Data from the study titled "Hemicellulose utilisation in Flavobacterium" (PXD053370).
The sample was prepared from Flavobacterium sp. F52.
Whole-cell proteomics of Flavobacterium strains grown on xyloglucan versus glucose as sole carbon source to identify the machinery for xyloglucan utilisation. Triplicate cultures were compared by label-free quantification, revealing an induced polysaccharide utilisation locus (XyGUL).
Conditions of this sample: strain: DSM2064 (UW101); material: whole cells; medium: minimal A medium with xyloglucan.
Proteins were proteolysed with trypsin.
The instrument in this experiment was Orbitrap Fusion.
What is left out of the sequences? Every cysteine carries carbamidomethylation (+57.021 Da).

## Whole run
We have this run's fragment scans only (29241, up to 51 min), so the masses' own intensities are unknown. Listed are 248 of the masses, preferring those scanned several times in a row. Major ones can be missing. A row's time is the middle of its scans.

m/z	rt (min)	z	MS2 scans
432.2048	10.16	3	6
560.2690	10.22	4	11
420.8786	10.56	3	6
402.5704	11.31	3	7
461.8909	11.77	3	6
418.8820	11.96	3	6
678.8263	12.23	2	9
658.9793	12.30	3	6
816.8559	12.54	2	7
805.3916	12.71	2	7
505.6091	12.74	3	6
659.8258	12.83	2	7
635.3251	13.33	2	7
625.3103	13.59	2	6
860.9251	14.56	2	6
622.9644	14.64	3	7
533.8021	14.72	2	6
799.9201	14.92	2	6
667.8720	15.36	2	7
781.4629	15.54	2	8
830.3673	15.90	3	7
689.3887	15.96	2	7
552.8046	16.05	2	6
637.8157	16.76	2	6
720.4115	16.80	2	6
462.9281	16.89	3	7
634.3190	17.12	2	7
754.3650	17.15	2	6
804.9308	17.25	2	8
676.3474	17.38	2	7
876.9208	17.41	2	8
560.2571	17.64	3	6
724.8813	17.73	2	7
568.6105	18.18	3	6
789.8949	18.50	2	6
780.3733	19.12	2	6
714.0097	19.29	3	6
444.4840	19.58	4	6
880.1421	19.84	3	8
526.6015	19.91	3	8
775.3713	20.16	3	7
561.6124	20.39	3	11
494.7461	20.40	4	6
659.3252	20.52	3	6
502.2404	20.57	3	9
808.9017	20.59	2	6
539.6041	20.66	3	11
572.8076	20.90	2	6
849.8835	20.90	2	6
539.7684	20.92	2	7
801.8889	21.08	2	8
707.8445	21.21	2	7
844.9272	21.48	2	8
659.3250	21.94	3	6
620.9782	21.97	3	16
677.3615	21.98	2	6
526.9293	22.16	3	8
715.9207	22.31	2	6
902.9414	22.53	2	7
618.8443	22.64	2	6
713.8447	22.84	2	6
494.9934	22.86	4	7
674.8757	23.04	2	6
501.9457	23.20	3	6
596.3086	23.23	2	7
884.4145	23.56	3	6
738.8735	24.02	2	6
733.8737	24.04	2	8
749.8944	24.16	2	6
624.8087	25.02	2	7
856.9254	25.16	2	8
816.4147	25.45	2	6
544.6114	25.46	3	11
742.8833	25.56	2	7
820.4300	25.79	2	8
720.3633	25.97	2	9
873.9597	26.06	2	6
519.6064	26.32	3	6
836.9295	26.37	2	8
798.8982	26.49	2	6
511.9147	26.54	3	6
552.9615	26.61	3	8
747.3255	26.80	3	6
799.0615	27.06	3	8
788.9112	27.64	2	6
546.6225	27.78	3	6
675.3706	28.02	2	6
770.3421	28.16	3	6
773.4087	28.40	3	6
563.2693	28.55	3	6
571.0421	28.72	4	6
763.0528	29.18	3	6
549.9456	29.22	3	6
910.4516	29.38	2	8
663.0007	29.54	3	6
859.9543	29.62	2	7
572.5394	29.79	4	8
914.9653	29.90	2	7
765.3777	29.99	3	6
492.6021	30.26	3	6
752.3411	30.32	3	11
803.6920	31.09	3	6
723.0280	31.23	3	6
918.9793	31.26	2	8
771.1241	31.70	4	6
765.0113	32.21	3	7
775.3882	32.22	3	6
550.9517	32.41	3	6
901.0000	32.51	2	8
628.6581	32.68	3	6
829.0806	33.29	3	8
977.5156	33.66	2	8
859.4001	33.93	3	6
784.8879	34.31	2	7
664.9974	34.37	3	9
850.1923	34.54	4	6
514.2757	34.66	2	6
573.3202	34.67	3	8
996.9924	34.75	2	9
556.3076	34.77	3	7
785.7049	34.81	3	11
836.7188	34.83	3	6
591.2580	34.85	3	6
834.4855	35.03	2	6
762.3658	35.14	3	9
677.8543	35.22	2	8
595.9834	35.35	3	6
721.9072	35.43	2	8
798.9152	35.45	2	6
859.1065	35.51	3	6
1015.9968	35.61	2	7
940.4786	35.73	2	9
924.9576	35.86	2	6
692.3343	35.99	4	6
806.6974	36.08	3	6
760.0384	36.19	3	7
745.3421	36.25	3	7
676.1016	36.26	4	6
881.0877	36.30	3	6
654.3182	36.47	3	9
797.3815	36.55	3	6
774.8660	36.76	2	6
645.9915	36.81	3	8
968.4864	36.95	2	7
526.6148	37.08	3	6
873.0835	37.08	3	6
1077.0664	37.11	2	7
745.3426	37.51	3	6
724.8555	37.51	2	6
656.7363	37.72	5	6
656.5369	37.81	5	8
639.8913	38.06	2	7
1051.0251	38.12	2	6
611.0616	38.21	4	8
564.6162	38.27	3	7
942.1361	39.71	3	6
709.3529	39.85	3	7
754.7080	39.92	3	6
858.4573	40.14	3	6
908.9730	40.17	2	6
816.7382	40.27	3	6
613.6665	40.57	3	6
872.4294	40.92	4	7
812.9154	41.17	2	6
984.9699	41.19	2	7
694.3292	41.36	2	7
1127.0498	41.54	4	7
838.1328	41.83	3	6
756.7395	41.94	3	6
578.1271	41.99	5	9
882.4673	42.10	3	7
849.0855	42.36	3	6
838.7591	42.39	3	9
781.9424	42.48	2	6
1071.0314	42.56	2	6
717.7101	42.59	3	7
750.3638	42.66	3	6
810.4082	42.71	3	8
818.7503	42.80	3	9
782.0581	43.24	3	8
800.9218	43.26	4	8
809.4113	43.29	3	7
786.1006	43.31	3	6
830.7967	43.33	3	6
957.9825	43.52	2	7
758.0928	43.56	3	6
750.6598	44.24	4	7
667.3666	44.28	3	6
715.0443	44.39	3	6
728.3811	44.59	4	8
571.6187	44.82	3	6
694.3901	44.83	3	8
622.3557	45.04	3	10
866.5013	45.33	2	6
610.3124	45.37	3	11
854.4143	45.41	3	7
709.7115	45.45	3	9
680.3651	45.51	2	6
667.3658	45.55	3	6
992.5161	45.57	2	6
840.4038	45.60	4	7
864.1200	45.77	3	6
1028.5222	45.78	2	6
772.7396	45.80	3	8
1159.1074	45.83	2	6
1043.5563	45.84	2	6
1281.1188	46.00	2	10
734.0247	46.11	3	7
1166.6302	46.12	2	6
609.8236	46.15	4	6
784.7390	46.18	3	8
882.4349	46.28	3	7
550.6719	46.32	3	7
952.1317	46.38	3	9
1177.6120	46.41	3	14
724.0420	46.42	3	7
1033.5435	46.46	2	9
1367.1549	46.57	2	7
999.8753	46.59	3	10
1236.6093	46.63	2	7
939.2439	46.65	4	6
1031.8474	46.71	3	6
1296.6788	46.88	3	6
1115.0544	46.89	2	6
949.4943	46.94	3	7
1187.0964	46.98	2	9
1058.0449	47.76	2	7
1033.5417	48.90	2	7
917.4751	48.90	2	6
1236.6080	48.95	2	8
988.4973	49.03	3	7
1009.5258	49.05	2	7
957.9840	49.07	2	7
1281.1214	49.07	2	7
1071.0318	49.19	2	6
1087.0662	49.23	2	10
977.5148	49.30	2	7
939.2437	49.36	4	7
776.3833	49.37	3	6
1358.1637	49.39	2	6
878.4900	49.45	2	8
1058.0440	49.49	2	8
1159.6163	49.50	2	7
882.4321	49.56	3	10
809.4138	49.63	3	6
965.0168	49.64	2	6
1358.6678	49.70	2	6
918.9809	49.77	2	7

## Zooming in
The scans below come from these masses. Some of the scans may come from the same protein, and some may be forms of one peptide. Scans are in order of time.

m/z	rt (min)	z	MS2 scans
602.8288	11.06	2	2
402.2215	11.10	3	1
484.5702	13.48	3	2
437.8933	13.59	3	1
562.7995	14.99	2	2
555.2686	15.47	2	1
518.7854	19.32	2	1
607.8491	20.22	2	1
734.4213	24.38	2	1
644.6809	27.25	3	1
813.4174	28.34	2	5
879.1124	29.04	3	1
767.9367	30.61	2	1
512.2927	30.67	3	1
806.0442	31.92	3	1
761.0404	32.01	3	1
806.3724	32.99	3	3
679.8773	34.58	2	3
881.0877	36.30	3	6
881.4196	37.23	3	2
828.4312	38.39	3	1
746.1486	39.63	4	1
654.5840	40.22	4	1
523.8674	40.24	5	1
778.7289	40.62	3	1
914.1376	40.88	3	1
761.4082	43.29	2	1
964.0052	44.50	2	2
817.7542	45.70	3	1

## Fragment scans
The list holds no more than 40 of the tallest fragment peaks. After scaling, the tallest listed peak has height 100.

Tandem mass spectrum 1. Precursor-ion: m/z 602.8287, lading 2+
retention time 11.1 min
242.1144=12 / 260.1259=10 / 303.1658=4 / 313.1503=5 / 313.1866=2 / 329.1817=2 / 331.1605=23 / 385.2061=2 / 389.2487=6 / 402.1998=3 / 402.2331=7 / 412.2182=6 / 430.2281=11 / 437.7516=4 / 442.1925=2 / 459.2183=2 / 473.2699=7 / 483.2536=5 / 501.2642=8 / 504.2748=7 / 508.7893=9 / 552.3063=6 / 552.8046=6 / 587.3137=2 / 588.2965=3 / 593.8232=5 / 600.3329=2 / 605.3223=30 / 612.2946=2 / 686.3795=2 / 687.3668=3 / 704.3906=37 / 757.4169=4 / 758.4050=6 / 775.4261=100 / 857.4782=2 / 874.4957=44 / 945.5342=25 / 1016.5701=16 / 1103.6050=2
Interpreted peaks:
y3 +NKK: 389.25
y4 +D: 504.27
y5 +T: 605.32
y6 +V: 704.39
y7 +A: 775.43
y8 +V: 874.50
y8^2+: 437.75
y9 +A: 945.53
y9^2+: 473.27
y10 +A: 1016.57
y10^2+: 508.79
y11 +S: 1103.61
y11^2+: 552.31
b3 +TSA: 260.13
b4 +A: 331.16
b5 +V: 430.23
b6 +A: 501.26
b7 +V: 600.33
y5-H2O: 587.31
y5-NH3: 588.30
y6-H2O: 686.38
y6-NH3: 687.37
y7-H2O: 757.42
y7-NH3: 758.41
b3-H2O: 242.11
b4-H2O: 313.15
b5-H2O: 412.22
b6-H2O: 483.25
a4: 303.17
a5: 402.23
precursor-H2O^2+: 593.82
int. AAVA: 313.19
int. SAAV: 329.18
int. TDNK: 459.22
y11^2+ iso1: 552.80
Possible identities:
* TSAAVAVTDNKK (very high, 99%)
Protein: Aminotransferase (NU08_2004, A0A444W0C3, Flavobacterium anhuiense)

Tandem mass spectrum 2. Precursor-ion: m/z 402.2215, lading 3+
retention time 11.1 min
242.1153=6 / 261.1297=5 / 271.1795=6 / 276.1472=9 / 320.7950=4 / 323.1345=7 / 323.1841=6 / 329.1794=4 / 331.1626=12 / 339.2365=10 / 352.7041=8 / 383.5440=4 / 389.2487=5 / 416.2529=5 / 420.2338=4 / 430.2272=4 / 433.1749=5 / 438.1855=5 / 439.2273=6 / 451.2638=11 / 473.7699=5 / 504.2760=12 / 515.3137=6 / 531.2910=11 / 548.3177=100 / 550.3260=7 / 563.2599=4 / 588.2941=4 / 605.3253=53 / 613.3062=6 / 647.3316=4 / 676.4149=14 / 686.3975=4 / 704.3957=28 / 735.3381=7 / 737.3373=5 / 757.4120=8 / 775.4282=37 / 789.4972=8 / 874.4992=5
Same neutral mass as scan 1, in a different charge state and at about the same time. Shared peaks include that scan's b4, b5, y3, y4, y5, y6, y7 and y8.
Interpreted peaks:
y3 +NKK: 389.25
y4 +D: 504.28
y5 +T: 605.33
y6 +V: 704.40
y6^2+: 352.70
y7 +A: 775.43
y8 +V: 874.50
b4: 331.16
b5 +V: 430.23
y5-NH3: 588.29
y7-H2O: 757.41
b3-H2O: 242.12
int. SAAV: 329.18
Possible identities:
* TSAAVAVTDNKK (very high, 99%)
Protein: Aminotransferase (NU08_2004, A0A444W0C3, Flavobacterium anhuiense)

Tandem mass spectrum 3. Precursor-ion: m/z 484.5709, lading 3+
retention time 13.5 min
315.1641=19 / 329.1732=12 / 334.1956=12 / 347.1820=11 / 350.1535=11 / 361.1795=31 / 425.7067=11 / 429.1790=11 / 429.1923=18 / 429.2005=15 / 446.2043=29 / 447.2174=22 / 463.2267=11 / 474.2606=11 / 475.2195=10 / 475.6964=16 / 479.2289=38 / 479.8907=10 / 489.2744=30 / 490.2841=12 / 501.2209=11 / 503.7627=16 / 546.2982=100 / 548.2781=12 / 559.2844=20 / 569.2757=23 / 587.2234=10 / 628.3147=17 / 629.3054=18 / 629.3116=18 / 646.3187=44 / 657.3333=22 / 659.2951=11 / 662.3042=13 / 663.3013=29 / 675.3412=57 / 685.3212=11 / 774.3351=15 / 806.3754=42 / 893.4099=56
Interpreted peaks:
y3 +GER: 361.18
y4 +K: 489.27
y5 +G: 546.30
y6 +E: 675.34
y7 +M: 806.38
y8 +S: 893.41
y8^2+: 447.22
y9^2+ +L: 503.76
y10^2+ +M: 569.28
y12^2+ +GE: 662.30
b3 +KGE: 315.16
b4 +M: 446.20
b5 +L: 559.28
b6 +S: 646.32
y6-H2O: 657.33
y6-H2O^2+: 329.17
b4-NH3: 429.18
b6-H2O: 628.31
b6-NH3: 629.31
Possible identities:
* KGEMLSMEGKGER (very high, 99%)
Protein: Large ribosomal subunit assembly factor BipA (bipA, A0A444W4A9, Flavobacterium anhuiense)

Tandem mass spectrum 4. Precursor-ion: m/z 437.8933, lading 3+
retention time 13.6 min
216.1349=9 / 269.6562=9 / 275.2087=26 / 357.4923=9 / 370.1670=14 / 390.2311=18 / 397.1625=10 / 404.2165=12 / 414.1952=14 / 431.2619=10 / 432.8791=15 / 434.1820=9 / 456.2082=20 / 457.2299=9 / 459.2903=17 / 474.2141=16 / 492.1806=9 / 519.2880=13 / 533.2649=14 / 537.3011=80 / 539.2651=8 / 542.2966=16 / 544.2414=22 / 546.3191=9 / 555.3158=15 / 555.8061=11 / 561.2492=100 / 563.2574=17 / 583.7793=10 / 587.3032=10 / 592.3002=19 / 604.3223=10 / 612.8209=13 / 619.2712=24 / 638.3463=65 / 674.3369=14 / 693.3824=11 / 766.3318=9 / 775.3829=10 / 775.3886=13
Interpreted peaks:
y2 +KK: 275.21
y3 +D: 390.23
y4 +F: 537.30
y5 +T: 638.35
y9^2+: 555.32
y10^2+ +D: 612.82
b5: 561.25
b6 +I: 674.34
b7 +T: 775.38
y4-H2O: 519.29
y9-H2O^2+: 546.32
y10-NH3^2+: 604.32
b4-H2O: 414.20
int. DKTE: 474.21
Possible identities:
* SDKTEITFDKK (high, 90%)

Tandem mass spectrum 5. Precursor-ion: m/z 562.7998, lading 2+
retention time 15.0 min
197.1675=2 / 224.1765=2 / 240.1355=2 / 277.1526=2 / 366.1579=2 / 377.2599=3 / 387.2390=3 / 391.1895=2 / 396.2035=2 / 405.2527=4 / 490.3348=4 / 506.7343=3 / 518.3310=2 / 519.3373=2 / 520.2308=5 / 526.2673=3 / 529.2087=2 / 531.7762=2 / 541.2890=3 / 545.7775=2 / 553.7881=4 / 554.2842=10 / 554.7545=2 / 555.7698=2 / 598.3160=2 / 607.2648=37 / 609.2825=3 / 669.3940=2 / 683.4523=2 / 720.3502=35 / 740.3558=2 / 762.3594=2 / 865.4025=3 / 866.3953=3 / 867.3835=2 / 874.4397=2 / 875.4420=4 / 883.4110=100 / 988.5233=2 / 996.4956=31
Interpreted peaks:
y3 +TDR: 391.19
y4 +E: 520.23
y5 +S: 607.26
y6 +L: 720.35
y7 +Y: 883.41
y8 +I: 996.50
b3 +KIY: 405.25
b4 +L: 518.33
y7-H2O: 865.40
b2-H2O: 224.18
b3-H2O: 387.24
a4: 490.33
precursor-H2O^2+: 553.79
precursor-NH3^2+: 554.28
int. IY: 277.15
Possible identities:
* KIYLSETDR (very high, 99%)
Protein: Large ribosomal subunit assembly factor BipA (bipA, A0A444W4A9, Flavobacterium anhuiense)

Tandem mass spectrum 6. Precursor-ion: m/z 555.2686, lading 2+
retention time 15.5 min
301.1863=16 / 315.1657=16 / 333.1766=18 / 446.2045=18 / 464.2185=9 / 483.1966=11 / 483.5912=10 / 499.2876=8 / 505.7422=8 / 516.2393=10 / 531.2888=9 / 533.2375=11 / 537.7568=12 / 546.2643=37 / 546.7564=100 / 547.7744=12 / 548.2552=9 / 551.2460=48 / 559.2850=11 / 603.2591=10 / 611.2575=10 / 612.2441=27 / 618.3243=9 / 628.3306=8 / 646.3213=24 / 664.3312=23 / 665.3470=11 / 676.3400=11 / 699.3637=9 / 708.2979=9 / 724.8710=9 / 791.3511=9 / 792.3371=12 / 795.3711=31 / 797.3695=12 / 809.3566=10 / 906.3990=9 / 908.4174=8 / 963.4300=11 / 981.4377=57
Against scan 3, the neutral mass is about 342.17 Da lighter. Shared peaks include that scan's b3, b4, b5 and b6. Moved by the same mass: that scan's y6 to 333.18 (y3 here), y7 to 464.22 (y4 here), y8 to 551.25 (y5 here).
Interpreted peaks:
y3 +EGK: 333.18
y4 +M: 464.22
y5 +S: 551.25
y6 +L: 664.33
y7 +M: 795.37
y9 +GE: 981.44
b3 +KGE: 315.17
b4 +M: 446.20
b5 +L: 559.29
b6 +S: 646.32
b8 +ME: 906.40
b9 +G: 963.43
y5-H2O: 533.24
a6: 618.32
precursor-H2O^2+: 546.26
precursor-NH3^2+: 546.76
Possible identities:
* KGEMLSMEGK (very high, 99%)
Protein: Large ribosomal subunit assembly factor BipA (bipA, A0A444W4A9, Flavobacterium anhuiense)

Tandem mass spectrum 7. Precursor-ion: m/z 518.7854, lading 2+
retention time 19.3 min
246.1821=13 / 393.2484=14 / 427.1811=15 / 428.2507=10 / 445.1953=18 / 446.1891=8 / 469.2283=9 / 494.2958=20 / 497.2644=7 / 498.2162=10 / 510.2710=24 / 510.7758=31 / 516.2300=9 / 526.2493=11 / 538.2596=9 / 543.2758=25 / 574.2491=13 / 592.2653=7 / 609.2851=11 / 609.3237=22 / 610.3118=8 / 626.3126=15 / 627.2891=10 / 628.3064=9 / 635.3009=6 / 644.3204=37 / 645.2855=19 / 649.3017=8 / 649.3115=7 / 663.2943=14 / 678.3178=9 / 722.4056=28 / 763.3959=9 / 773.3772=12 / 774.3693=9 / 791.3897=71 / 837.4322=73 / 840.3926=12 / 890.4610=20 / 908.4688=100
Interpreted peaks:
y2 +VK: 246.18
y3 +F: 393.25
y4 +T: 494.30
y5 +D: 609.32
y6 +I: 722.41
y7 +D: 837.43
y8 +A: 908.47
b4: 428.25
b5 +D: 543.28
b6 +T: 644.32
b7 +F: 791.39
b8 +V: 890.46
b5-NH3: 526.25
b6-H2O: 626.31
b7-H2O: 773.38
b7-NH3: 774.37
a7: 763.40
precursor-NH3^2+: 510.27
precursor-NH3^2+ iso1: 510.78
Possible identities:
* KADIDTFVK (very high, 99%)
Protein: Aminotransferase (NU08_2004, A0A444W0C3, Flavobacterium anhuiense)

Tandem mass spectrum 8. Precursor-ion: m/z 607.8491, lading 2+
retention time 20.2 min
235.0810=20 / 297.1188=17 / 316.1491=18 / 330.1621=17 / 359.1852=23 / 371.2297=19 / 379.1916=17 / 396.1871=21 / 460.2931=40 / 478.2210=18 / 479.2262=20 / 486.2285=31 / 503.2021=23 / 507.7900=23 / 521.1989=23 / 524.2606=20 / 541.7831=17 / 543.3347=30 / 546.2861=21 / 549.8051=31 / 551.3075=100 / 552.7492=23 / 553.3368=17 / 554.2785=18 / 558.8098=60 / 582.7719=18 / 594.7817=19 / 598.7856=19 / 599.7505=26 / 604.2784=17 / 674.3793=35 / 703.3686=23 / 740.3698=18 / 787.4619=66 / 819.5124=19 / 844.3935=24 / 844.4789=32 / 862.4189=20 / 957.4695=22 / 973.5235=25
Interpreted peaks:
y7: 844.48
y8 +E: 973.52
y9^2+ +K: 551.31
b3 +IKE: 371.23
Possible identities:
* IKEINELEVK (high, 90%)
Protein: histidine kinase (nreB_1, A0AAC9CXC9, Flavobacterium anhuiense)

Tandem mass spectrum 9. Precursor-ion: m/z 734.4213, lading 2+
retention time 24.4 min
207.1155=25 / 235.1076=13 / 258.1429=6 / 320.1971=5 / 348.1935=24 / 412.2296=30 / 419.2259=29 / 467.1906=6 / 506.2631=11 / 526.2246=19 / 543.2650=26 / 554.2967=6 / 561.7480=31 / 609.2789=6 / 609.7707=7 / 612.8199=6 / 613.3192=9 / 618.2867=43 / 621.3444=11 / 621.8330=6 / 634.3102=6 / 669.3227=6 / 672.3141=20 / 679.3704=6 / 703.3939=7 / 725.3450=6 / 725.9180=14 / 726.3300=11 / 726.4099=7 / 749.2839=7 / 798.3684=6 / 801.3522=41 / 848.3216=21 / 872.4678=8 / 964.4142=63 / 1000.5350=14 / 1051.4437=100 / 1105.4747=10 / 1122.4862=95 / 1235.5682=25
Interpreted peaks:
y7: 872.47
y8 +Q: 1000.54
y10^2+ +QL: 621.34
y6-NH3: 726.41
y10-NH3^2+: 612.82
precursor-NH3^2+: 725.92
Possible identities:
* ILQLQEKEPELK (high, 90%)
Likely also present: SFIASYEEMHQK/2 at m/z 735.34, with b2 235.11, b3 348.19, y3 412.23, b4 419.23, b5 506.26, b6 669.32, y5 672.31, b7 798.37, y6 801.35, y7 964.41, y9 1122.49, y10 1235.57

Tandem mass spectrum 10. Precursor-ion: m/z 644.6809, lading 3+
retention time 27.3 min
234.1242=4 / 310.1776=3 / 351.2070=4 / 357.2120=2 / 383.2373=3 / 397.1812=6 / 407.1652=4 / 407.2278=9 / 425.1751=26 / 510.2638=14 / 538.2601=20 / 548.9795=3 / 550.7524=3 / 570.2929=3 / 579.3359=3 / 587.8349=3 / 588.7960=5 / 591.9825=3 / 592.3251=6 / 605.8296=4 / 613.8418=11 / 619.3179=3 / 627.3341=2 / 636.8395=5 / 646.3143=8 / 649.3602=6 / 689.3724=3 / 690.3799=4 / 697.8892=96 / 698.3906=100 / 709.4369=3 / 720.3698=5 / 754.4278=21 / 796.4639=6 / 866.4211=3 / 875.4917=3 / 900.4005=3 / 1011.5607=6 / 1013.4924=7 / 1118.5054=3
Interpreted peaks:
y6^2+: 351.21
y11^2+: 613.84
y12^2+ +A: 649.36
y13^2+ +P: 697.89
y14^2+ +L: 754.43
b4: 425.18
b5 +L: 538.26
y9-NH3: 1011.56
y13-NH3^2+: 689.37
b4-H2O: 407.17
a4: 397.18
a5: 510.26
y13^2+ iso1: 698.39
Possible identities:
* TGEHLPAPTVIDRVEAAR (high, 90%)
Protein: tRNA-dihydrouridine synthase (SAMN02927916_0840, A0ABY0LAK1, Flavobacterium anhuiense)

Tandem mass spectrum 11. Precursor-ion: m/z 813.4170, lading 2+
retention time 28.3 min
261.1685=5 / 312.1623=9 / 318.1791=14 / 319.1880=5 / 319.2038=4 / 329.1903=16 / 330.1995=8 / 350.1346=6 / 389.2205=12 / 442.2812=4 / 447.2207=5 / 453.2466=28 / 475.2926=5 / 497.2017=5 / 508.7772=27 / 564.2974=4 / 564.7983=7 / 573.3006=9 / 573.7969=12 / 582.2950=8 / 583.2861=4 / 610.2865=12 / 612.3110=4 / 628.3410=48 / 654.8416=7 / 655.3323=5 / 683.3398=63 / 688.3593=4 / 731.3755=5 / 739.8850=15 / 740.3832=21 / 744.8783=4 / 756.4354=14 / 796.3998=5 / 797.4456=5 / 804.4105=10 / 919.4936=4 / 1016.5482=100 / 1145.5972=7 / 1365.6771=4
Interpreted peaks:
y3 +PGR: 329.19
y4 +I: 442.28
y6 +GE: 628.34
y7 +K: 756.44
y8 +Y: 919.49
y9 +P: 1016.55
y9^2+: 508.78
y10 +E: 1145.60
y10^2+: 573.30
y11^2+ +Y: 654.84
y12 +G: 1365.68
y12^2+: 683.34
y13^2+ +I: 739.89
b3 +FIG: 318.18
b5 +YE: 610.29
y3-NH3: 312.16
y10-H2O^2+: 564.30
y10-NH3^2+: 564.80
y13-NH3^2+: 731.38
a5: 582.30
precursor-H2O^2+: 804.41
int. GYE: 350.13
int. PYK: 389.22
y10^2+ iso1: 573.80
y13^2+ iso1: 740.38
Possible identities:
* FIGYEPYKGEIPGR (very high, 99%)
Protein: Large ribosomal subunit assembly factor BipA (bipA, A0A444W4A9, Flavobacterium anhuiense)

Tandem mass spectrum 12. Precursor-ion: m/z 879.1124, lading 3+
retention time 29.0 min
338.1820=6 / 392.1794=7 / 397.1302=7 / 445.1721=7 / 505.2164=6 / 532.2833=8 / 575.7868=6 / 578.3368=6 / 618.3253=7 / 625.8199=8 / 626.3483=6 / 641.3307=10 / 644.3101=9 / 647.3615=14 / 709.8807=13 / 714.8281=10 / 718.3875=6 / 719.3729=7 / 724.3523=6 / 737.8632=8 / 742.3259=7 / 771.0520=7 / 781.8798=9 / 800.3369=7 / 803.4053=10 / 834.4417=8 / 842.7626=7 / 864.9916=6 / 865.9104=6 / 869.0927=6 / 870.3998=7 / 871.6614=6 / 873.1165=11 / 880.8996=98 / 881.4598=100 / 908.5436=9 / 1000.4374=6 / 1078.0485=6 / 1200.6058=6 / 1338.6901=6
Interpreted peaks:
y11: 1200.61
y12^2+ +S: 644.31
y22^3+: 803.41
b9^2+: 532.28
b13^2+: 718.39
y20-NH3^2+: 1078.05
b6-NH3^2+: 338.18
b13-NH3^2+: 709.88
precursor-H2O^3+: 873.12
Possible identities:
* INVHIDKDQVSVSLDTSGSSLHQR (low, 60%)

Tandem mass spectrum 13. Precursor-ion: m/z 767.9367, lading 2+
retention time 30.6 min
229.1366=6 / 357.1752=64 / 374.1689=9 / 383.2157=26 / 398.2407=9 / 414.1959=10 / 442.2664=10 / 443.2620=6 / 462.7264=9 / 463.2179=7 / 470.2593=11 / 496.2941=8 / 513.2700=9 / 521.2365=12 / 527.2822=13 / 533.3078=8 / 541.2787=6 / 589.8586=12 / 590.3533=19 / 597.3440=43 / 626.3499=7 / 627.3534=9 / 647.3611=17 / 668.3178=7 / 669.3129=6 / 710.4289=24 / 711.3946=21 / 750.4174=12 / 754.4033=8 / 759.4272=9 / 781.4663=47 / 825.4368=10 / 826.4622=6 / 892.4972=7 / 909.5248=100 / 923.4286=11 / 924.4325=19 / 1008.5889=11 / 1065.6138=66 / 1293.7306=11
Interpreted peaks:
y3 +HAR: 383.22
y4 +I: 496.29
y5 +T: 597.34
y6 +L: 710.43
y7 +A: 781.47
y8 +Q: 909.52
y9 +V: 1008.59
y10 +G: 1065.61
y10^2+: 533.31
y11^2+ +I: 589.86
y12 +D: 1293.73
y12^2+: 647.36
y13^2+ +Q: 711.39
b3 +LQD: 357.18
b4 +I: 470.26
b5 +G: 527.28
b6 +V: 626.35
b7 +Q: 754.40
b8 +A: 825.44
y8-NH3: 892.50
a4: 442.27
precursor-NH3^2+: 759.43
int. IGVQ: 398.24
int. QDIG: 414.20
Possible identities:
* LQDIGVQALTIHAR (very high, 99%)
Protein: tRNA-dihydrouridine synthase (SAMN02927916_0840, A0ABY0LAK1, Flavobacterium anhuiense)

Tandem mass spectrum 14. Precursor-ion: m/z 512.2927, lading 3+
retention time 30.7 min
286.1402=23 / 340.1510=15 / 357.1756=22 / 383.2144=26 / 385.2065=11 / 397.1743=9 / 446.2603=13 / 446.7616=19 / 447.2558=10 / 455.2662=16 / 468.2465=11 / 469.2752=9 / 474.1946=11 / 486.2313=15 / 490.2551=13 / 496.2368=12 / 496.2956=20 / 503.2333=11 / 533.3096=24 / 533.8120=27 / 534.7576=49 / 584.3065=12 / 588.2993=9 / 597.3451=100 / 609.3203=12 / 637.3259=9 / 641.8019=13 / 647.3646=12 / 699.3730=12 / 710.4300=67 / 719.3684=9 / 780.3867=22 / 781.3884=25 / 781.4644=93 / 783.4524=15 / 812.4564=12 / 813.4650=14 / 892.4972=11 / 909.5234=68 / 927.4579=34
Same neutral mass as scan 13, at another charge and at about the same time. The peaks in common include that scan's y3, y4, y5, y6, y7, y8, y10^2+ and y12^2+.
Interpreted peaks:
y3 +HAR: 383.21
y4 +I: 496.30
y5 +T: 597.35
y6 +L: 710.43
y7 +A: 781.46
y8 +Q: 909.52
y8^2+: 455.27
y10^2+ +GV: 533.31
y12^2+ +DI: 647.36
b3 +LQD: 357.18
y8-NH3: 892.50
y8-H2O^2+: 446.26
b3-NH3: 340.15
b6-NH3: 609.32
int. DIG: 286.14
int. DIGV: 385.21
y10^2+ iso1: 533.81
Possible identities:
* LQDIGVQALTIHAR (very high, 99%)
Protein: tRNA-dihydrouridine synthase (SAMN02927916_0840, A0ABY0LAK1, Flavobacterium anhuiense)

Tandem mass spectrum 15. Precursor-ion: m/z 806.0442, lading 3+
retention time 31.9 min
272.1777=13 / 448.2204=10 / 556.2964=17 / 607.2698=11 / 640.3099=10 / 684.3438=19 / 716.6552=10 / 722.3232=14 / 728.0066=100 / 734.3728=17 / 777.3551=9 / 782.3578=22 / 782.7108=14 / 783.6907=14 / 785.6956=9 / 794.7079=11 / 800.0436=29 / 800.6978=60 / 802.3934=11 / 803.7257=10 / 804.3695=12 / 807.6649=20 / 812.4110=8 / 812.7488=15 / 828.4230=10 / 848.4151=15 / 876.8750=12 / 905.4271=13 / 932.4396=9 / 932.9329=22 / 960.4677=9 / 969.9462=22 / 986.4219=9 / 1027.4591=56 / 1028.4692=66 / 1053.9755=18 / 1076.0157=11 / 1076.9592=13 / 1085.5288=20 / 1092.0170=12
Interpreted peaks:
y10^2+: 684.34
y13^2+ +NDV: 848.42
y14^2+ +N: 905.43
y15^2+ +E: 969.95
y16^2+ +D: 1027.46
y17^3+ +K: 728.01
y18^3+ +Y: 782.36
b5: 607.27
b15^2+: 932.44
b17^2+ +EN: 1053.98
precursor-H2O^3+: 800.04
Possible identities:
* AYKDENNDVWLFRPDENYK (high, 90%)

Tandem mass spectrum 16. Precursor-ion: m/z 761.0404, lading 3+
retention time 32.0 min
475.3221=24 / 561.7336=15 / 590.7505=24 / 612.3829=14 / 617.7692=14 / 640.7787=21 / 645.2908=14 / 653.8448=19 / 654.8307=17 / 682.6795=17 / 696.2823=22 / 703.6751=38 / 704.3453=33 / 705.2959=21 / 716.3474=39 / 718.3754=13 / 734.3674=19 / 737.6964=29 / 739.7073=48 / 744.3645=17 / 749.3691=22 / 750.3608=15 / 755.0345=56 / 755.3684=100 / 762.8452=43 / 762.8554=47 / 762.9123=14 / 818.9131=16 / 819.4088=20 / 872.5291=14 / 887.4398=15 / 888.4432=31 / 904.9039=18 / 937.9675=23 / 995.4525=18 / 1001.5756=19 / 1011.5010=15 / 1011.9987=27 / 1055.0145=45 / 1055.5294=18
Interpreted peaks:
y4: 475.32
y5 +H: 612.38
y7 +IF: 872.53
y8 +E: 1001.58
y11^2+ +M[+15.9949]GT: 653.84
y14^2+ +AMQ: 818.91
y15^2+ +H: 887.44
y16^2+ +T: 937.97
y17^2+ +F: 1011.50
y18^2+ +S: 1055.01
y18^3+: 703.68
b6: 645.29
b10^2+: 561.73
b12^2+ +GT: 640.78
b13^2+ +E: 705.30
b13-H2O^2+: 696.28
b18-NH3^2+: 995.45
precursor-CH4SO^3+: 739.71
precursor-H2O^3+: 755.03
precursor-NH3^3+: 755.37
y14^2+ iso1: 819.41
y17^2+ iso1: 1012.00
Possible identities:
* ATSFTHAMQM[+15.9949]GTEIFHSLKK (high, 90%)
* ATSFTHAM[+15.9949]QMGTEIFHSLKK (very low, 5%)
The site of the modification is ambiguous.

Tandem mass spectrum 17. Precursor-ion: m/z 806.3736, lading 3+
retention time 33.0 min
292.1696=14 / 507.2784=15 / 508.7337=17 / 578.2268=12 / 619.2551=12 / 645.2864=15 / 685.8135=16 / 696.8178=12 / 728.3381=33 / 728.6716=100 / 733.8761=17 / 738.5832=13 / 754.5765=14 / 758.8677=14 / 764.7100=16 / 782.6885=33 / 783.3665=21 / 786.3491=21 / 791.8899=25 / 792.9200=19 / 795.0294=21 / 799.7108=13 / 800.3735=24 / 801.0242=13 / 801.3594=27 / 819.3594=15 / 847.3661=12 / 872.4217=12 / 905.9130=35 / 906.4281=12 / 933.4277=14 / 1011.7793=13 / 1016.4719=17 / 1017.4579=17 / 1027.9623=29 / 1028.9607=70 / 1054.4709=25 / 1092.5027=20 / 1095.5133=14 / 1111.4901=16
Interpreted peaks:
y11^2+: 733.88
y14^2+ +NN[+0.9840]D: 905.91
y16^2+ +DE: 1027.96
y17^3+ +K: 728.34
y18^3+ +Y: 782.69
b17^2+: 1054.47
precursor-H2O^3+: 800.37
Possible identities:
* AYKDENN[+0.9840]DVWLFRPDENYK (very low, 15%)
* AYKDEN[+0.9840]NDVWLFRPDENYK (very low, 15%)
* AYKDENNDVWLFRPDEN[+0.9840]YK (very low, 5%)
The site of the modification is ambiguous.

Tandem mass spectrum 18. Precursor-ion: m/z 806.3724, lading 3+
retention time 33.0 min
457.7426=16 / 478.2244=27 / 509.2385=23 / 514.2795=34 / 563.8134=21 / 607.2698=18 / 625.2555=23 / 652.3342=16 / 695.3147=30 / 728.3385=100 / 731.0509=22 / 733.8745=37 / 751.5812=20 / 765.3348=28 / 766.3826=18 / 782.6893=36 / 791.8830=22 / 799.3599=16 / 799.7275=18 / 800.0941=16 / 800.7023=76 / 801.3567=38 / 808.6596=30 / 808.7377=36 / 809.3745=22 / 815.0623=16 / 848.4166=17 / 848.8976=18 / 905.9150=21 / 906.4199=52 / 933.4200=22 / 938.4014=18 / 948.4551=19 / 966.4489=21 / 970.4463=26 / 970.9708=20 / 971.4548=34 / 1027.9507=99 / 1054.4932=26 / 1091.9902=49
Compared with scan 15, this peptide measures about 0.98 Da heavier. Recurring here: that scan's b5. Shifted by that mass, divided by the ion's charge: scan 15's y13^2+ to 848.90, y14^2+ to 905.92, y15^2+ to 970.45, y16^2+ to 1027.95, y17^3+ to 728.34.
Interpreted peaks:
y6: 765.33
y11^2+: 733.87
y13^2+ +N[+0.9840]D: 848.90
y14^2+ +N: 905.92
y15^2+ +E: 970.45
y16^2+ +D: 1027.95
y17^2+ +K: 1091.99
y17^3+: 728.34
y18^3+ +Y: 782.69
b4: 478.22
b5 +E: 607.27
precursor-NH3^3+: 800.70
Possible identities:
* AYKDENN[+0.9840]DVWLFRPDENYK (low, 55%)
* AYKDEN[+0.9840]NDVWLFRPDENYK (very low, 25%)
The site of the modification is ambiguous.

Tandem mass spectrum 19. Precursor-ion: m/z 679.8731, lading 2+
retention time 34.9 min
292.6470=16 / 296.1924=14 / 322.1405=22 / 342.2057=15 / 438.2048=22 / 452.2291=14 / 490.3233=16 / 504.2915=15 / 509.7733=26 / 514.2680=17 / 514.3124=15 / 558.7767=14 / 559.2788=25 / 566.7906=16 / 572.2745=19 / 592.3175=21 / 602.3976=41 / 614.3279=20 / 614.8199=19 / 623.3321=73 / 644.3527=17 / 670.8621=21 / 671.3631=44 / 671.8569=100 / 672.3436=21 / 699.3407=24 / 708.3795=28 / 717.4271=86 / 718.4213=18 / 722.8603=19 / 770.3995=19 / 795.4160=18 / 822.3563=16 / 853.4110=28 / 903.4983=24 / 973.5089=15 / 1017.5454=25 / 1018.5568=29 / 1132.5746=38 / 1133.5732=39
Interpreted peaks:
y7: 903.50
y8 +N: 1017.55
y9 +D: 1132.57
y9^2+: 566.79
y10^2+ +L: 623.33
b3 +ILD: 342.21
y10-H2O^2+: 614.33
y10-NH3^2+: 614.82
precursor-NH3^2+: 671.36
y8 iso1: 1018.56
y9 iso1: 1133.57
Possible identities:
* ILDNQTKNKER (moderate, 70%)
Protein: Uncharacterized protein (SAMN02927916_3060, A0ABY0LVZ7, Flavobacterium anhuiense), if the peptide is right

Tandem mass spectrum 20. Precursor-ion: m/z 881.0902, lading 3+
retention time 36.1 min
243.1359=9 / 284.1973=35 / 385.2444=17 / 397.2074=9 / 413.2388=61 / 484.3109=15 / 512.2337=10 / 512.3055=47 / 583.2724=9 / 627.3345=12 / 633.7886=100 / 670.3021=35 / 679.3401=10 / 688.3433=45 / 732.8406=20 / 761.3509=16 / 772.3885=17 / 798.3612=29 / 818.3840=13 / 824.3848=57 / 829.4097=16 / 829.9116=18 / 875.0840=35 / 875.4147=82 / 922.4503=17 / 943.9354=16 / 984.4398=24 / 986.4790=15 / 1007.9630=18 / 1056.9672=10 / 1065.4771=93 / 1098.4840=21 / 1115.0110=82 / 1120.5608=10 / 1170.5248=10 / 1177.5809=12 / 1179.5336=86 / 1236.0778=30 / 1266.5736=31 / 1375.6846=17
Interpreted peaks:
y3 +YSK: 397.21
y4 +D: 512.23
y5 +A: 583.27
y6 +S: 670.30
y7 +Q: 798.36
y8 +W: 984.44
y9 +N: 1098.48
y11 +PA: 1266.57
y11^2+: 633.79
y13^2+ +PT: 732.84
y14^2+ +G: 761.35
y17^2+ +DHL: 943.94
y18^2+ +Q: 1007.96
y19^2+ +D: 1065.48
y20^2+ +V: 1115.01
y21^2+ +E: 1179.53
y22^2+ +L: 1236.08
y22^3+: 824.38
b3 +GLL: 284.20
b4 +E: 413.24
b5 +V: 512.31
b6 +D: 627.33
b10: 1120.56
b11 +G: 1177.58
b13 +PT: 1375.68
b13^2+: 688.34
b15^2+ +PA: 772.39
b16^2+ +N: 829.41
b17^2+ +W: 922.45
b18^2+ +Q: 986.48
y19-NH3^2+: 1056.97
y21-H2O^2+: 1170.52
b13-H2O^2+: 679.34
a4: 385.24
a5: 484.31
precursor-H2O^3+: 875.08
precursor-NH3^3+: 875.41
b16^2+ iso1: 829.91
Possible identities:
* GLLEVDQDHLGPTPANWQSADYSK (very high, 99%)

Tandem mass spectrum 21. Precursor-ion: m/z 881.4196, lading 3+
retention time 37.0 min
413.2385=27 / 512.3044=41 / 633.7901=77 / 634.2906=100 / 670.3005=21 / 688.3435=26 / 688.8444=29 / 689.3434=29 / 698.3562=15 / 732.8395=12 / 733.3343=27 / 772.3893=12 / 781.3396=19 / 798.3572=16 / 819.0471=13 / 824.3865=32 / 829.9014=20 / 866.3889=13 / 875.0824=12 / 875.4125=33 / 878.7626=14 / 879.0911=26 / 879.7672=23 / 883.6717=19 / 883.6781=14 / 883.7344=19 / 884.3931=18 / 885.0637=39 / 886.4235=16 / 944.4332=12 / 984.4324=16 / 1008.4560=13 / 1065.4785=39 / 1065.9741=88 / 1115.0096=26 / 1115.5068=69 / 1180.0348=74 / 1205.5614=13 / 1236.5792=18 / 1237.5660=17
Compared with scan 20, this peptide measures about 0.99 Da heavier. The peaks in common include scan 20's b4, b5, b13^2+, b15^2+, y6, y7 and y8. Shifted by that mass, divided by the ion's charge: scan 20's b16^2+ to 829.90, y11^2+ to 634.29, y13^2+ to 733.33, y17^2+ to 944.43, y18^2+ to 1008.46.
Interpreted peaks:
y6: 670.30
y7 +Q: 798.36
y8 +W: 984.43
y11^2+ +PAN[+0.9840]: 634.29
y13^2+ +PT: 733.33
y17^2+: 944.43
y18^2+ +Q: 1008.46
y19^2+ +D: 1065.97
y20^2+ +V: 1115.51
y21^2+ +E: 1180.03
y22^2+ +L: 1236.58
b4: 413.24
b5 +V: 512.30
b13^2+: 688.34
b15^2+ +PA: 772.39
b16^2+ +N[+0.9840]: 829.90
y7-NH3: 781.34
b21-NH3^2+: 1115.01
precursor-H2O^3+: 875.41
b13^2+ iso1: 688.84
b13^2+ iso2: 689.34
Possible identities:
* GLLEVDQDHLGPTPAN[+0.9840]WQSADYSK (low, 55%)
* GLLEVDQDHLGPTPANWQSADYSK with an M+1 precursor (very low, 25%)
* GLLEVDQ[+0.9840]DHLGPTPANWQSADYSK (very low, 10%)

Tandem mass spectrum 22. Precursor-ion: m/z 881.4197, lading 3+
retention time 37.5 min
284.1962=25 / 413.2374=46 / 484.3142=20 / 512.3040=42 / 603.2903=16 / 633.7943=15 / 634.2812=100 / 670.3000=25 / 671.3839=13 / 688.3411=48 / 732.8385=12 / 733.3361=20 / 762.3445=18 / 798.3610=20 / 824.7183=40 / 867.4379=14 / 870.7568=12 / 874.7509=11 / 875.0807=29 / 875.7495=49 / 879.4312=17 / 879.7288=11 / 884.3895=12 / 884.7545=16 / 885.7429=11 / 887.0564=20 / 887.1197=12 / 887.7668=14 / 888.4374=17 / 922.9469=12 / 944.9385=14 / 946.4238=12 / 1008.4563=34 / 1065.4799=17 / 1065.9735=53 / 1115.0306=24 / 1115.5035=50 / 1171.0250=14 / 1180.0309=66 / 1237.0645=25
Relative to scan 20, this peptide measures about 0.99 Da heavier. Shared peaks include that scan's b3, b4, b5, b13^2+, y6 and y7. Shifted by that mass, divided by the ion's charge: scan 20's b17^2+ to 922.95, y11^2+ to 634.28, y13^2+ to 733.34, y18^2+ to 1008.46, y19^2+ to 1065.97.
Interpreted peaks:
y6: 670.30
y7 +Q: 798.36
y11^2+: 634.28
y13^2+ +PT: 733.34
y18^2+: 1008.46
y19^2+ +D: 1065.97
y20^2+ +V: 1115.50
y21^2+ +E: 1180.03
y22^3+ +L: 824.72
b3 +GLL: 284.20
b4 +E: 413.24
b5 +V: 512.30
b13^2+: 688.34
b17^2+: 922.95
y21-H2O^2+: 1171.03
b21-NH3^2+: 1115.03
a5: 484.31
precursor-NH3^3+: 875.75
Possible identities:
* GLLEVDQDHLGPTPAN[+0.9840]WQSADYSK (moderate, 80%)

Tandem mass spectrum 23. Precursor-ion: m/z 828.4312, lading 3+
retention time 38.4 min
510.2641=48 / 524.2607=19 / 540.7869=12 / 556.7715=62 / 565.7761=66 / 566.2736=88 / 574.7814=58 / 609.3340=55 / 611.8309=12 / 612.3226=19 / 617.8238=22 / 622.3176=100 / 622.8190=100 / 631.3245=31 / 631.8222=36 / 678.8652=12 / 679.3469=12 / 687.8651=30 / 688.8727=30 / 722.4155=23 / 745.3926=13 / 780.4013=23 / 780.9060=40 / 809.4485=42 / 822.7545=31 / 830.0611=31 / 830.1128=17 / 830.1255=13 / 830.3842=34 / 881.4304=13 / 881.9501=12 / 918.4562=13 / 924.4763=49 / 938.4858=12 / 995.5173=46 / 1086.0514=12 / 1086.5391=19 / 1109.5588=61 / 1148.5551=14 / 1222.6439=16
Interpreted peaks:
y4: 510.26
y5 +V: 609.33
y6 +L: 722.42
y7 +S: 809.45
y8 +D: 924.48
y9 +A: 995.52
y10 +N: 1109.56
y11 +L: 1222.64
y11^2+: 611.83
b9^2+: 524.26
b10 +T: 1148.56
b10^2+: 574.78
b11^2+ +I: 631.32
b12^2+ +L: 687.87
b14^2+ +NA: 780.40
b16^2+ +DS: 881.43
b10-H2O^2+: 565.78
b10-NH3^2+: 566.27
b11-H2O^2+: 622.32
b11-NH3^2+: 622.82
b12-H2O^2+: 678.87
b12-NH3^2+: 679.35
precursor-NH3^3+: 822.75
b11^2+ iso1: 631.82
b14^2+ iso1: 780.91
Possible identities:
* YSNIKDPQTTILNADSLVTYAR (high, 90%)

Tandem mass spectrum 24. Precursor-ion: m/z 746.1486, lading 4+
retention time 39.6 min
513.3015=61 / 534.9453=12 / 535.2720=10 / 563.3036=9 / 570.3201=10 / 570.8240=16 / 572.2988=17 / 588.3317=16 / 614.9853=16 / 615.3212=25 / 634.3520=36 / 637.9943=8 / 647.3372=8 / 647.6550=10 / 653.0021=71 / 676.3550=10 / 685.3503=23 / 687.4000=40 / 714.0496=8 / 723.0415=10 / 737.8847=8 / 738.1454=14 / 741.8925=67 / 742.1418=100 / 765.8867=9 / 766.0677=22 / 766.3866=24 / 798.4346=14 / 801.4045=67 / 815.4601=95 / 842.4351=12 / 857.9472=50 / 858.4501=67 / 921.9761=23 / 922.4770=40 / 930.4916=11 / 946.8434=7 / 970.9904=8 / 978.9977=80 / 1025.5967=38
Interpreted peaks:
y5: 588.33
y6 +V: 687.40
y7 +Q: 815.46
y9 +PL: 1025.60
y9^2+: 513.30
y10^2+ +N: 570.32
y11^2+ +Q: 634.35
b13^2+: 765.89
b14^2+ +A: 801.40
b15^2+ +I: 857.95
b15^3+: 572.30
b16^2+ +Q: 921.98
b16^3+: 614.99
b17^2+ +N: 979.00
b17^3+: 653.00
b18^3+ +P: 685.35
b19^3+ +L: 723.04
y7-NH3: 798.43
precursor-NH3^4+: 741.89
b16^3+ iso1: 615.32
precursor-NH3^4+ iso1: 742.14
b15^2+ iso1: 858.45
b16^2+ iso1: 922.48
Possible identities:
* LKNQIDHLGFYSNAIQNPLQVELAQK (low, 45%)
* LKNQLDHLGFYSNAIQNPLQVELAQK (low, 45%)
I/L variants: identical fragment masses.
Protein: Aminotransferase (NU08_2004, A0A444W0C3, Flavobacterium anhuiense)

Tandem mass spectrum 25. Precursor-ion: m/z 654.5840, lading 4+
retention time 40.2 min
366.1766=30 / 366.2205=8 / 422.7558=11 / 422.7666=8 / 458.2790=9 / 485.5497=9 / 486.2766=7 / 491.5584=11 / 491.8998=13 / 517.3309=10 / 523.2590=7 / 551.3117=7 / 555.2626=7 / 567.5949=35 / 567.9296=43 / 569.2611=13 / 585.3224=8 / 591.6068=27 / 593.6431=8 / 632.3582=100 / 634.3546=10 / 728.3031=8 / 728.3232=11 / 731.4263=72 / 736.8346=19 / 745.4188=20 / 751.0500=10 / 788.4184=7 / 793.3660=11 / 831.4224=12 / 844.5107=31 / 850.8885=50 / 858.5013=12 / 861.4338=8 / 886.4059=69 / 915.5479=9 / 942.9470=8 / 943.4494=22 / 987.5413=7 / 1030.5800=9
Interpreted peaks:
y4: 517.33
y5 +D: 632.36
y6 +V: 731.43
y6^2+: 366.22
y7 +L: 844.51
y7^2+: 422.76
y8 +A: 915.55
y8^2+: 458.28
y9 +D: 1030.58
y15^3+: 593.64
y20^3+: 788.42
b3 +HDI: 366.18
b9^2+: 569.26
b12^2+ +TFS: 736.83
b12^3+: 491.56
b13^2+ +L: 793.37
b14^2+ +D: 850.89
b14^3+: 567.59
b15^2+ +A: 886.41
b16^2+ +L: 942.95
b12-NH3^2+: 728.32
b14^3+ iso1: 567.93
Possible identities:
* HDIPMKDYHTFSLDALVDELKK (very high, 99%)

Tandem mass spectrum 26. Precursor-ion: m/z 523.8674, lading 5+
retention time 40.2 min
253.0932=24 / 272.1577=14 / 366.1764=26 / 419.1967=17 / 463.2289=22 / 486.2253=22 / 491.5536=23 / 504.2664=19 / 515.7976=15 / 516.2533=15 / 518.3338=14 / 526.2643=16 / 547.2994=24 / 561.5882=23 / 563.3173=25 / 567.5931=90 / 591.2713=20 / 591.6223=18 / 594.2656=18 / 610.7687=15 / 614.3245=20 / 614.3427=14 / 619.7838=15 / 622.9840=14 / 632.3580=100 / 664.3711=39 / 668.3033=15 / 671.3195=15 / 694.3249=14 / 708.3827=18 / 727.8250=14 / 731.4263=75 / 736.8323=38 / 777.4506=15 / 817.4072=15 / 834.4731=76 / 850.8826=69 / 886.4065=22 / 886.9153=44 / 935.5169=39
Same neutral mass as scan 25, at another charge and at about the same time. The peaks in common include scan 25's b3, b12^2+, b12^3+, b14^2+, b14^3+, b15^2+, y5 and y6.
Interpreted peaks:
y5: 632.36
y6 +V: 731.43
y9^2+ +DAL: 515.80
b2 +HD: 253.09
b3 +I: 366.18
b4 +P: 463.23
b5 +M: 594.27
b7^2+ +KD: 419.20
b10^2+ +YHT: 619.78
b12^2+ +FS: 736.83
b12^3+: 491.55
b14^2+ +LD: 850.88
b14^3+: 567.59
b15^2+ +A: 886.41
b15^3+: 591.27
y5-H2O: 614.34
b10-H2O^2+: 610.77
b12-H2O^2+: 727.83
b15^2+ iso1: 886.92
Possible identities:
* HDIPMKDYHTFSLDALVDELKK (very high, 99%)

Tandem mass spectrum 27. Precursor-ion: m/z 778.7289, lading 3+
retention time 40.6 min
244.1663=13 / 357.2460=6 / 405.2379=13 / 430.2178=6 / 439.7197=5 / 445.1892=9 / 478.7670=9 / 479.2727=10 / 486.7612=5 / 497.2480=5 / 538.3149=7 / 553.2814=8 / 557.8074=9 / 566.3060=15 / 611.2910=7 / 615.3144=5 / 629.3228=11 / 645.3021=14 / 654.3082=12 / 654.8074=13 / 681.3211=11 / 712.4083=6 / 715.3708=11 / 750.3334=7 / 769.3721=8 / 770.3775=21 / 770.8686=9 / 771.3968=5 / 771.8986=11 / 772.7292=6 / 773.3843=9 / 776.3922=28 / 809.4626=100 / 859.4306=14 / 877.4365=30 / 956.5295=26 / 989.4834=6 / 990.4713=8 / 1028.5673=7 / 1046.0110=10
Interpreted peaks:
y2 +PK: 244.17
y3 +L: 357.25
y6 +AHF: 712.41
y7 +P: 809.46
y7^2+: 405.24
y8 +F: 956.53
y8^2+: 478.77
y10^2+ +SA: 557.81
y11^2+ +D: 615.31
b6: 629.32
b7 +F: 776.39
b8 +T: 877.44
b10^2+ +ID: 553.28
b12^2+ +DS: 654.31
b18^2+: 989.48
b19^2+ +L: 1046.01
y14-NH3^2+: 771.40
b8-H2O: 859.43
b8-H2O^2+: 430.22
b9-H2O^2+: 486.76
b12-H2O^2+: 645.30
b13-NH3^2+: 681.32
precursor-H2O^3+: 772.73
int. TIDD: 445.19
int. PAHFL: 566.31
y8^2+ iso1: 479.27
b12^2+ iso1: 654.81
Possible identities:
* KGENSLFTIDDSAFPAHFLPK (very high, 99%)

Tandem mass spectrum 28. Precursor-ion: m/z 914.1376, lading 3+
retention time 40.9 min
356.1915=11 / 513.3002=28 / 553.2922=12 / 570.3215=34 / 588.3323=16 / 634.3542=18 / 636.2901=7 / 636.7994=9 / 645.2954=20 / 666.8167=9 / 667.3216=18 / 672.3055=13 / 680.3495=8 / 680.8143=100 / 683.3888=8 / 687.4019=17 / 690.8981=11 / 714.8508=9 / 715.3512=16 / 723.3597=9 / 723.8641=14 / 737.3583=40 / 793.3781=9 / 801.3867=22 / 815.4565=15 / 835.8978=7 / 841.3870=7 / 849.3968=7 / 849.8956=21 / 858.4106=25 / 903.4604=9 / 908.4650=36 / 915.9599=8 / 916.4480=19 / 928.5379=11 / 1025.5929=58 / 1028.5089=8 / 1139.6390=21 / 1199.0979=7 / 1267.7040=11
Interpreted peaks:
y5: 588.33
y6 +V: 687.40
y7 +Q: 815.46
y8 +L: 928.54
y9 +P: 1025.59
y9^2+: 513.30
y10 +N: 1139.64
y10^2+: 570.32
y11 +Q: 1267.70
y11^2+: 634.35
y12^2+ +I: 690.90
b3 +NQI: 356.19
b11^2+: 645.30
b12^2+ +A: 680.81
b13^2+ +I: 737.36
b14^2+ +Q: 801.39
b15^2+ +N: 858.41
b11-H2O^2+: 636.29
b12-NH3^2+: 672.31
b15-H2O^2+: 849.40
b15-NH3^2+: 849.90
precursor-NH3^3+: 908.47
Possible identities:
* NQIDHLGFYSNAIQNPLQVELAQK (low, 45%)
* NQLDHLGFYSNAIQNPLQVELAQK (low, 45%)
I/L variants: identical fragment masses.
Protein: Aminotransferase (NU08_2004, A0A444W0C3, Flavobacterium anhuiense)

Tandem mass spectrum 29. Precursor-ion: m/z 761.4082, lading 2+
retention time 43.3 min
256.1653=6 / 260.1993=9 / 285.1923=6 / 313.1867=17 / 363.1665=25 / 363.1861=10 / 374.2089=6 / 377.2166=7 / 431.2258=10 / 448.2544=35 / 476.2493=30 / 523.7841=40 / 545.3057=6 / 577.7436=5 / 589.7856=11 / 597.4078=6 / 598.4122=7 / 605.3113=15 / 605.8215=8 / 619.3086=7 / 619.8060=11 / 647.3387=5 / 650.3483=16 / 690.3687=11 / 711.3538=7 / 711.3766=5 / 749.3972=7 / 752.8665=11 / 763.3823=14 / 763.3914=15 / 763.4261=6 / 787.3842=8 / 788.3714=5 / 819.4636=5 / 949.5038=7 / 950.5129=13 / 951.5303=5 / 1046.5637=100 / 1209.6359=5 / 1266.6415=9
Interpreted peaks:
y2 +IK: 260.20
y5 +FNE: 650.35
y6 +I: 763.43
y7 +W: 949.50
y8 +P: 1046.56
y8^2+: 523.78
y9 +Y: 1209.64
y9^2+: 605.31
y10 +G: 1266.64
y11^2+ +I: 690.37
b3 +AAI: 256.17
b4 +G: 313.19
b5 +Y: 476.25
a4: 285.19
a5: 448.25
int. IGYP: 431.23
Possible identities:
* AAIGYPWIFNEIK (very high, 99%)
Protein: tRNA-dihydrouridine synthase (SAMN02927916_0840, A0ABY0LAK1, Flavobacterium anhuiense)

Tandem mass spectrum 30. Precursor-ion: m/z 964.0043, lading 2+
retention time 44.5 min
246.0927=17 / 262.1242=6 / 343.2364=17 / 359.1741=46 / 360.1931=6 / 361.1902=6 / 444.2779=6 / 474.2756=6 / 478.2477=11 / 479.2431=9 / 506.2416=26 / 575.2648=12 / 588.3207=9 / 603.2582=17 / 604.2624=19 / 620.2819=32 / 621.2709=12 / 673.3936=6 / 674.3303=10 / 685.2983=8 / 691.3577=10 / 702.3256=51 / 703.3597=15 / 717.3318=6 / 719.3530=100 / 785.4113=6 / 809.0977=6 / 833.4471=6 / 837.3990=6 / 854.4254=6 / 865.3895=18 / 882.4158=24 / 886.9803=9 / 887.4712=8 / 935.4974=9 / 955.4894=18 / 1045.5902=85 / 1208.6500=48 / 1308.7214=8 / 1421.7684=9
Interpreted peaks:
y3 +PVK: 343.24
y4 +T: 444.28
y9: 1045.59
y10 +Y: 1208.65
y12 +NV: 1421.77
b2 +MN: 246.09
b3 +L: 359.17
b4 +F: 506.24
b5 +N: 620.28
b6 +V: 719.35
b7 +Y: 882.42
b5-NH3: 603.26
b6-NH3: 702.33
b7-NH3: 865.39
a4: 478.25
a6: 691.36
a7: 854.43
precursor-NH3^2+: 955.49
int. VYP: 360.19
int. PLYDIT: 703.36
Possible identities:
* MNLFNVYPLYDITPVK (very high, 99%)
Protein: Aminotransferase (NU08_2004, A0A444W0C3, Flavobacterium anhuiense)

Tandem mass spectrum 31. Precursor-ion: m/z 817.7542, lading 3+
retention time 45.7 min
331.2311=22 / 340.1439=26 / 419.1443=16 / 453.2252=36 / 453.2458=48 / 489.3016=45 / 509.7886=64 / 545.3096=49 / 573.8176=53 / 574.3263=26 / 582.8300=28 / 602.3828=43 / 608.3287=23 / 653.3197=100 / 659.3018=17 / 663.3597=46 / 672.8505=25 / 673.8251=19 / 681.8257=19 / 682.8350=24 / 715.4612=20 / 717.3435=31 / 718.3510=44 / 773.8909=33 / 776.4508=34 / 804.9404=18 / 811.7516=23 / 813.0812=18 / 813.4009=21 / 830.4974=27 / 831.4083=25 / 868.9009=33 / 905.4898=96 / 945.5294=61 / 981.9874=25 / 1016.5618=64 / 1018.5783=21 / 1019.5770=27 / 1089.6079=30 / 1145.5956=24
Interpreted peaks:
y3 +IAK: 331.23
y5 +GT: 489.30
y6 +I: 602.38
y7 +L: 715.46
y8 +D: 830.50
y9 +D: 945.53
y10 +A: 1016.56
y11 +E: 1145.60
y12^2+ +C: 653.32
y13^2+ +G: 681.83
y14^2+ +A: 717.34
y15^2+ +L: 773.89
b3 +AMH: 340.14
b4 +I: 453.23
b6 +PI: 663.36
b7 +I: 776.45
b8 +E: 905.49
b8^2+: 453.25
b9 +L: 1018.58
b9^2+: 509.79
b10 +A: 1089.61
b10^2+: 545.31
b11^2+ +G: 573.82
b13^2+ +CE: 718.35
b16^2+ +ADD: 868.90
b18^2+ +LI: 981.99
precursor-H2O^3+: 811.75
Possible identities:
* AMHIPIIELAGCEADDLIGTIAK (very high, 99%)

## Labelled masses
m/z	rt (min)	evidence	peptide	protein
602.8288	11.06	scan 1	TSAAVAVTDNKK	Aminotransferase (A0A444W0C3)
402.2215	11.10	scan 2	TSAAVAVTDNKK	Aminotransferase (A0A444W0C3)
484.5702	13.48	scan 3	KGEMLSMEGKGER	bipA
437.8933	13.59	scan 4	SDKTEITFDKK	-
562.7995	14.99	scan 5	KIYLSETDR	bipA
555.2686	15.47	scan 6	KGEMLSMEGK	bipA
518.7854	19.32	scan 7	KADIDTFVK	Aminotransferase (A0A444W0C3)
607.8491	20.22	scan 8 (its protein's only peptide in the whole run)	IKEINELEVK	histidine kinase (A0AAC9CXC9) (rests on one peptide)
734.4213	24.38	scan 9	ILQLQEKEPELK	-
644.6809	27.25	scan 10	TGEHLPAPTVIDRVEAAR	tRNA-dihydrouridine synthase (A0ABY0LAK1)
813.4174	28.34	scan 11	FIGYEPYKGEIPGR	bipA
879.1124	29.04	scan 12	INVHIDKDQVSVSLDTSGSSLHQR (uncertain)	-
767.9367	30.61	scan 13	LQDIGVQALTIHAR	tRNA-dihydrouridine synthase (A0ABY0LAK1)
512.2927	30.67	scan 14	LQDIGVQALTIHAR	tRNA-dihydrouridine synthase (A0ABY0LAK1)
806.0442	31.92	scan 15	AYKDENNDVWLFRPDENYK	-
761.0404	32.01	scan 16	ATSFTHAMQM[+15.9949]GTEIFHSLKK (site uncertain)	-
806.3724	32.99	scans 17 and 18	AYKDENN[+0.9840]DVWLFRPDENYK (uncertain)	-
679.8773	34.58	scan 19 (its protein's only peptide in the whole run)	ILDNQTKNKER (uncertain)	Uncharacterized protein (A0ABY0LVZ7), if the peptide is right (rests on one peptide)
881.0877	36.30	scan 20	GLLEVDQDHLGPTPANWQSADYSK	-
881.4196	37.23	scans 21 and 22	GLLEVDQDHLGPTPAN[+0.9840]WQSADYSK (uncertain)	-
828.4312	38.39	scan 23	YSNIKDPQTTILNADSLVTYAR	-
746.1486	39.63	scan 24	LKNQIDHLGFYSNAIQNPLQVELAQK (I or L uncertain)	Aminotransferase (A0A444W0C3)
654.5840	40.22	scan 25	HDIPMKDYHTFSLDALVDELKK	-
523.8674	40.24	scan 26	HDIPMKDYHTFSLDALVDELKK	-
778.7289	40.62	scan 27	KGENSLFTIDDSAFPAHFLPK	-
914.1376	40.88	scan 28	NQIDHLGFYSNAIQNPLQVELAQK (I or L uncertain)	Aminotransferase (A0A444W0C3)
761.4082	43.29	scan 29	AAIGYPWIFNEIK	tRNA-dihydrouridine synthase (A0ABY0LAK1)
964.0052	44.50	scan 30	MNLFNVYPLYDITPVK	Aminotransferase (A0A444W0C3)
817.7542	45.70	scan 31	AMHIPIIELAGCEADDLIGTIAK	-

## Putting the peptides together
- Scans 1, 2, 7, 24, 28 and 30: 5 peptides of Aminotransferase (NU08_2004, A0A444W0C3, Flavobacterium anhuiense). These scans cover residues 1-16, 53-78, 127-138 and 360-368 of its 379 residues.
- Scans 3, 5, 6 and 11: 4 peptides of Large ribosomal subunit assembly factor BipA (bipA, A0A444W4A9, Flavobacterium anhuiense). These scans cover residues 421-433, 466-479 and 585-593 of its 598 residues.
- Scans 10, 13, 14 and 29: 3 peptides of tRNA-dihydrouridine synthase (SAMN02927916_0840, A0ABY0LAK1, Flavobacterium anhuiense). These scans cover residues 185-198, 255-267 and 272-289 of its 355 residues.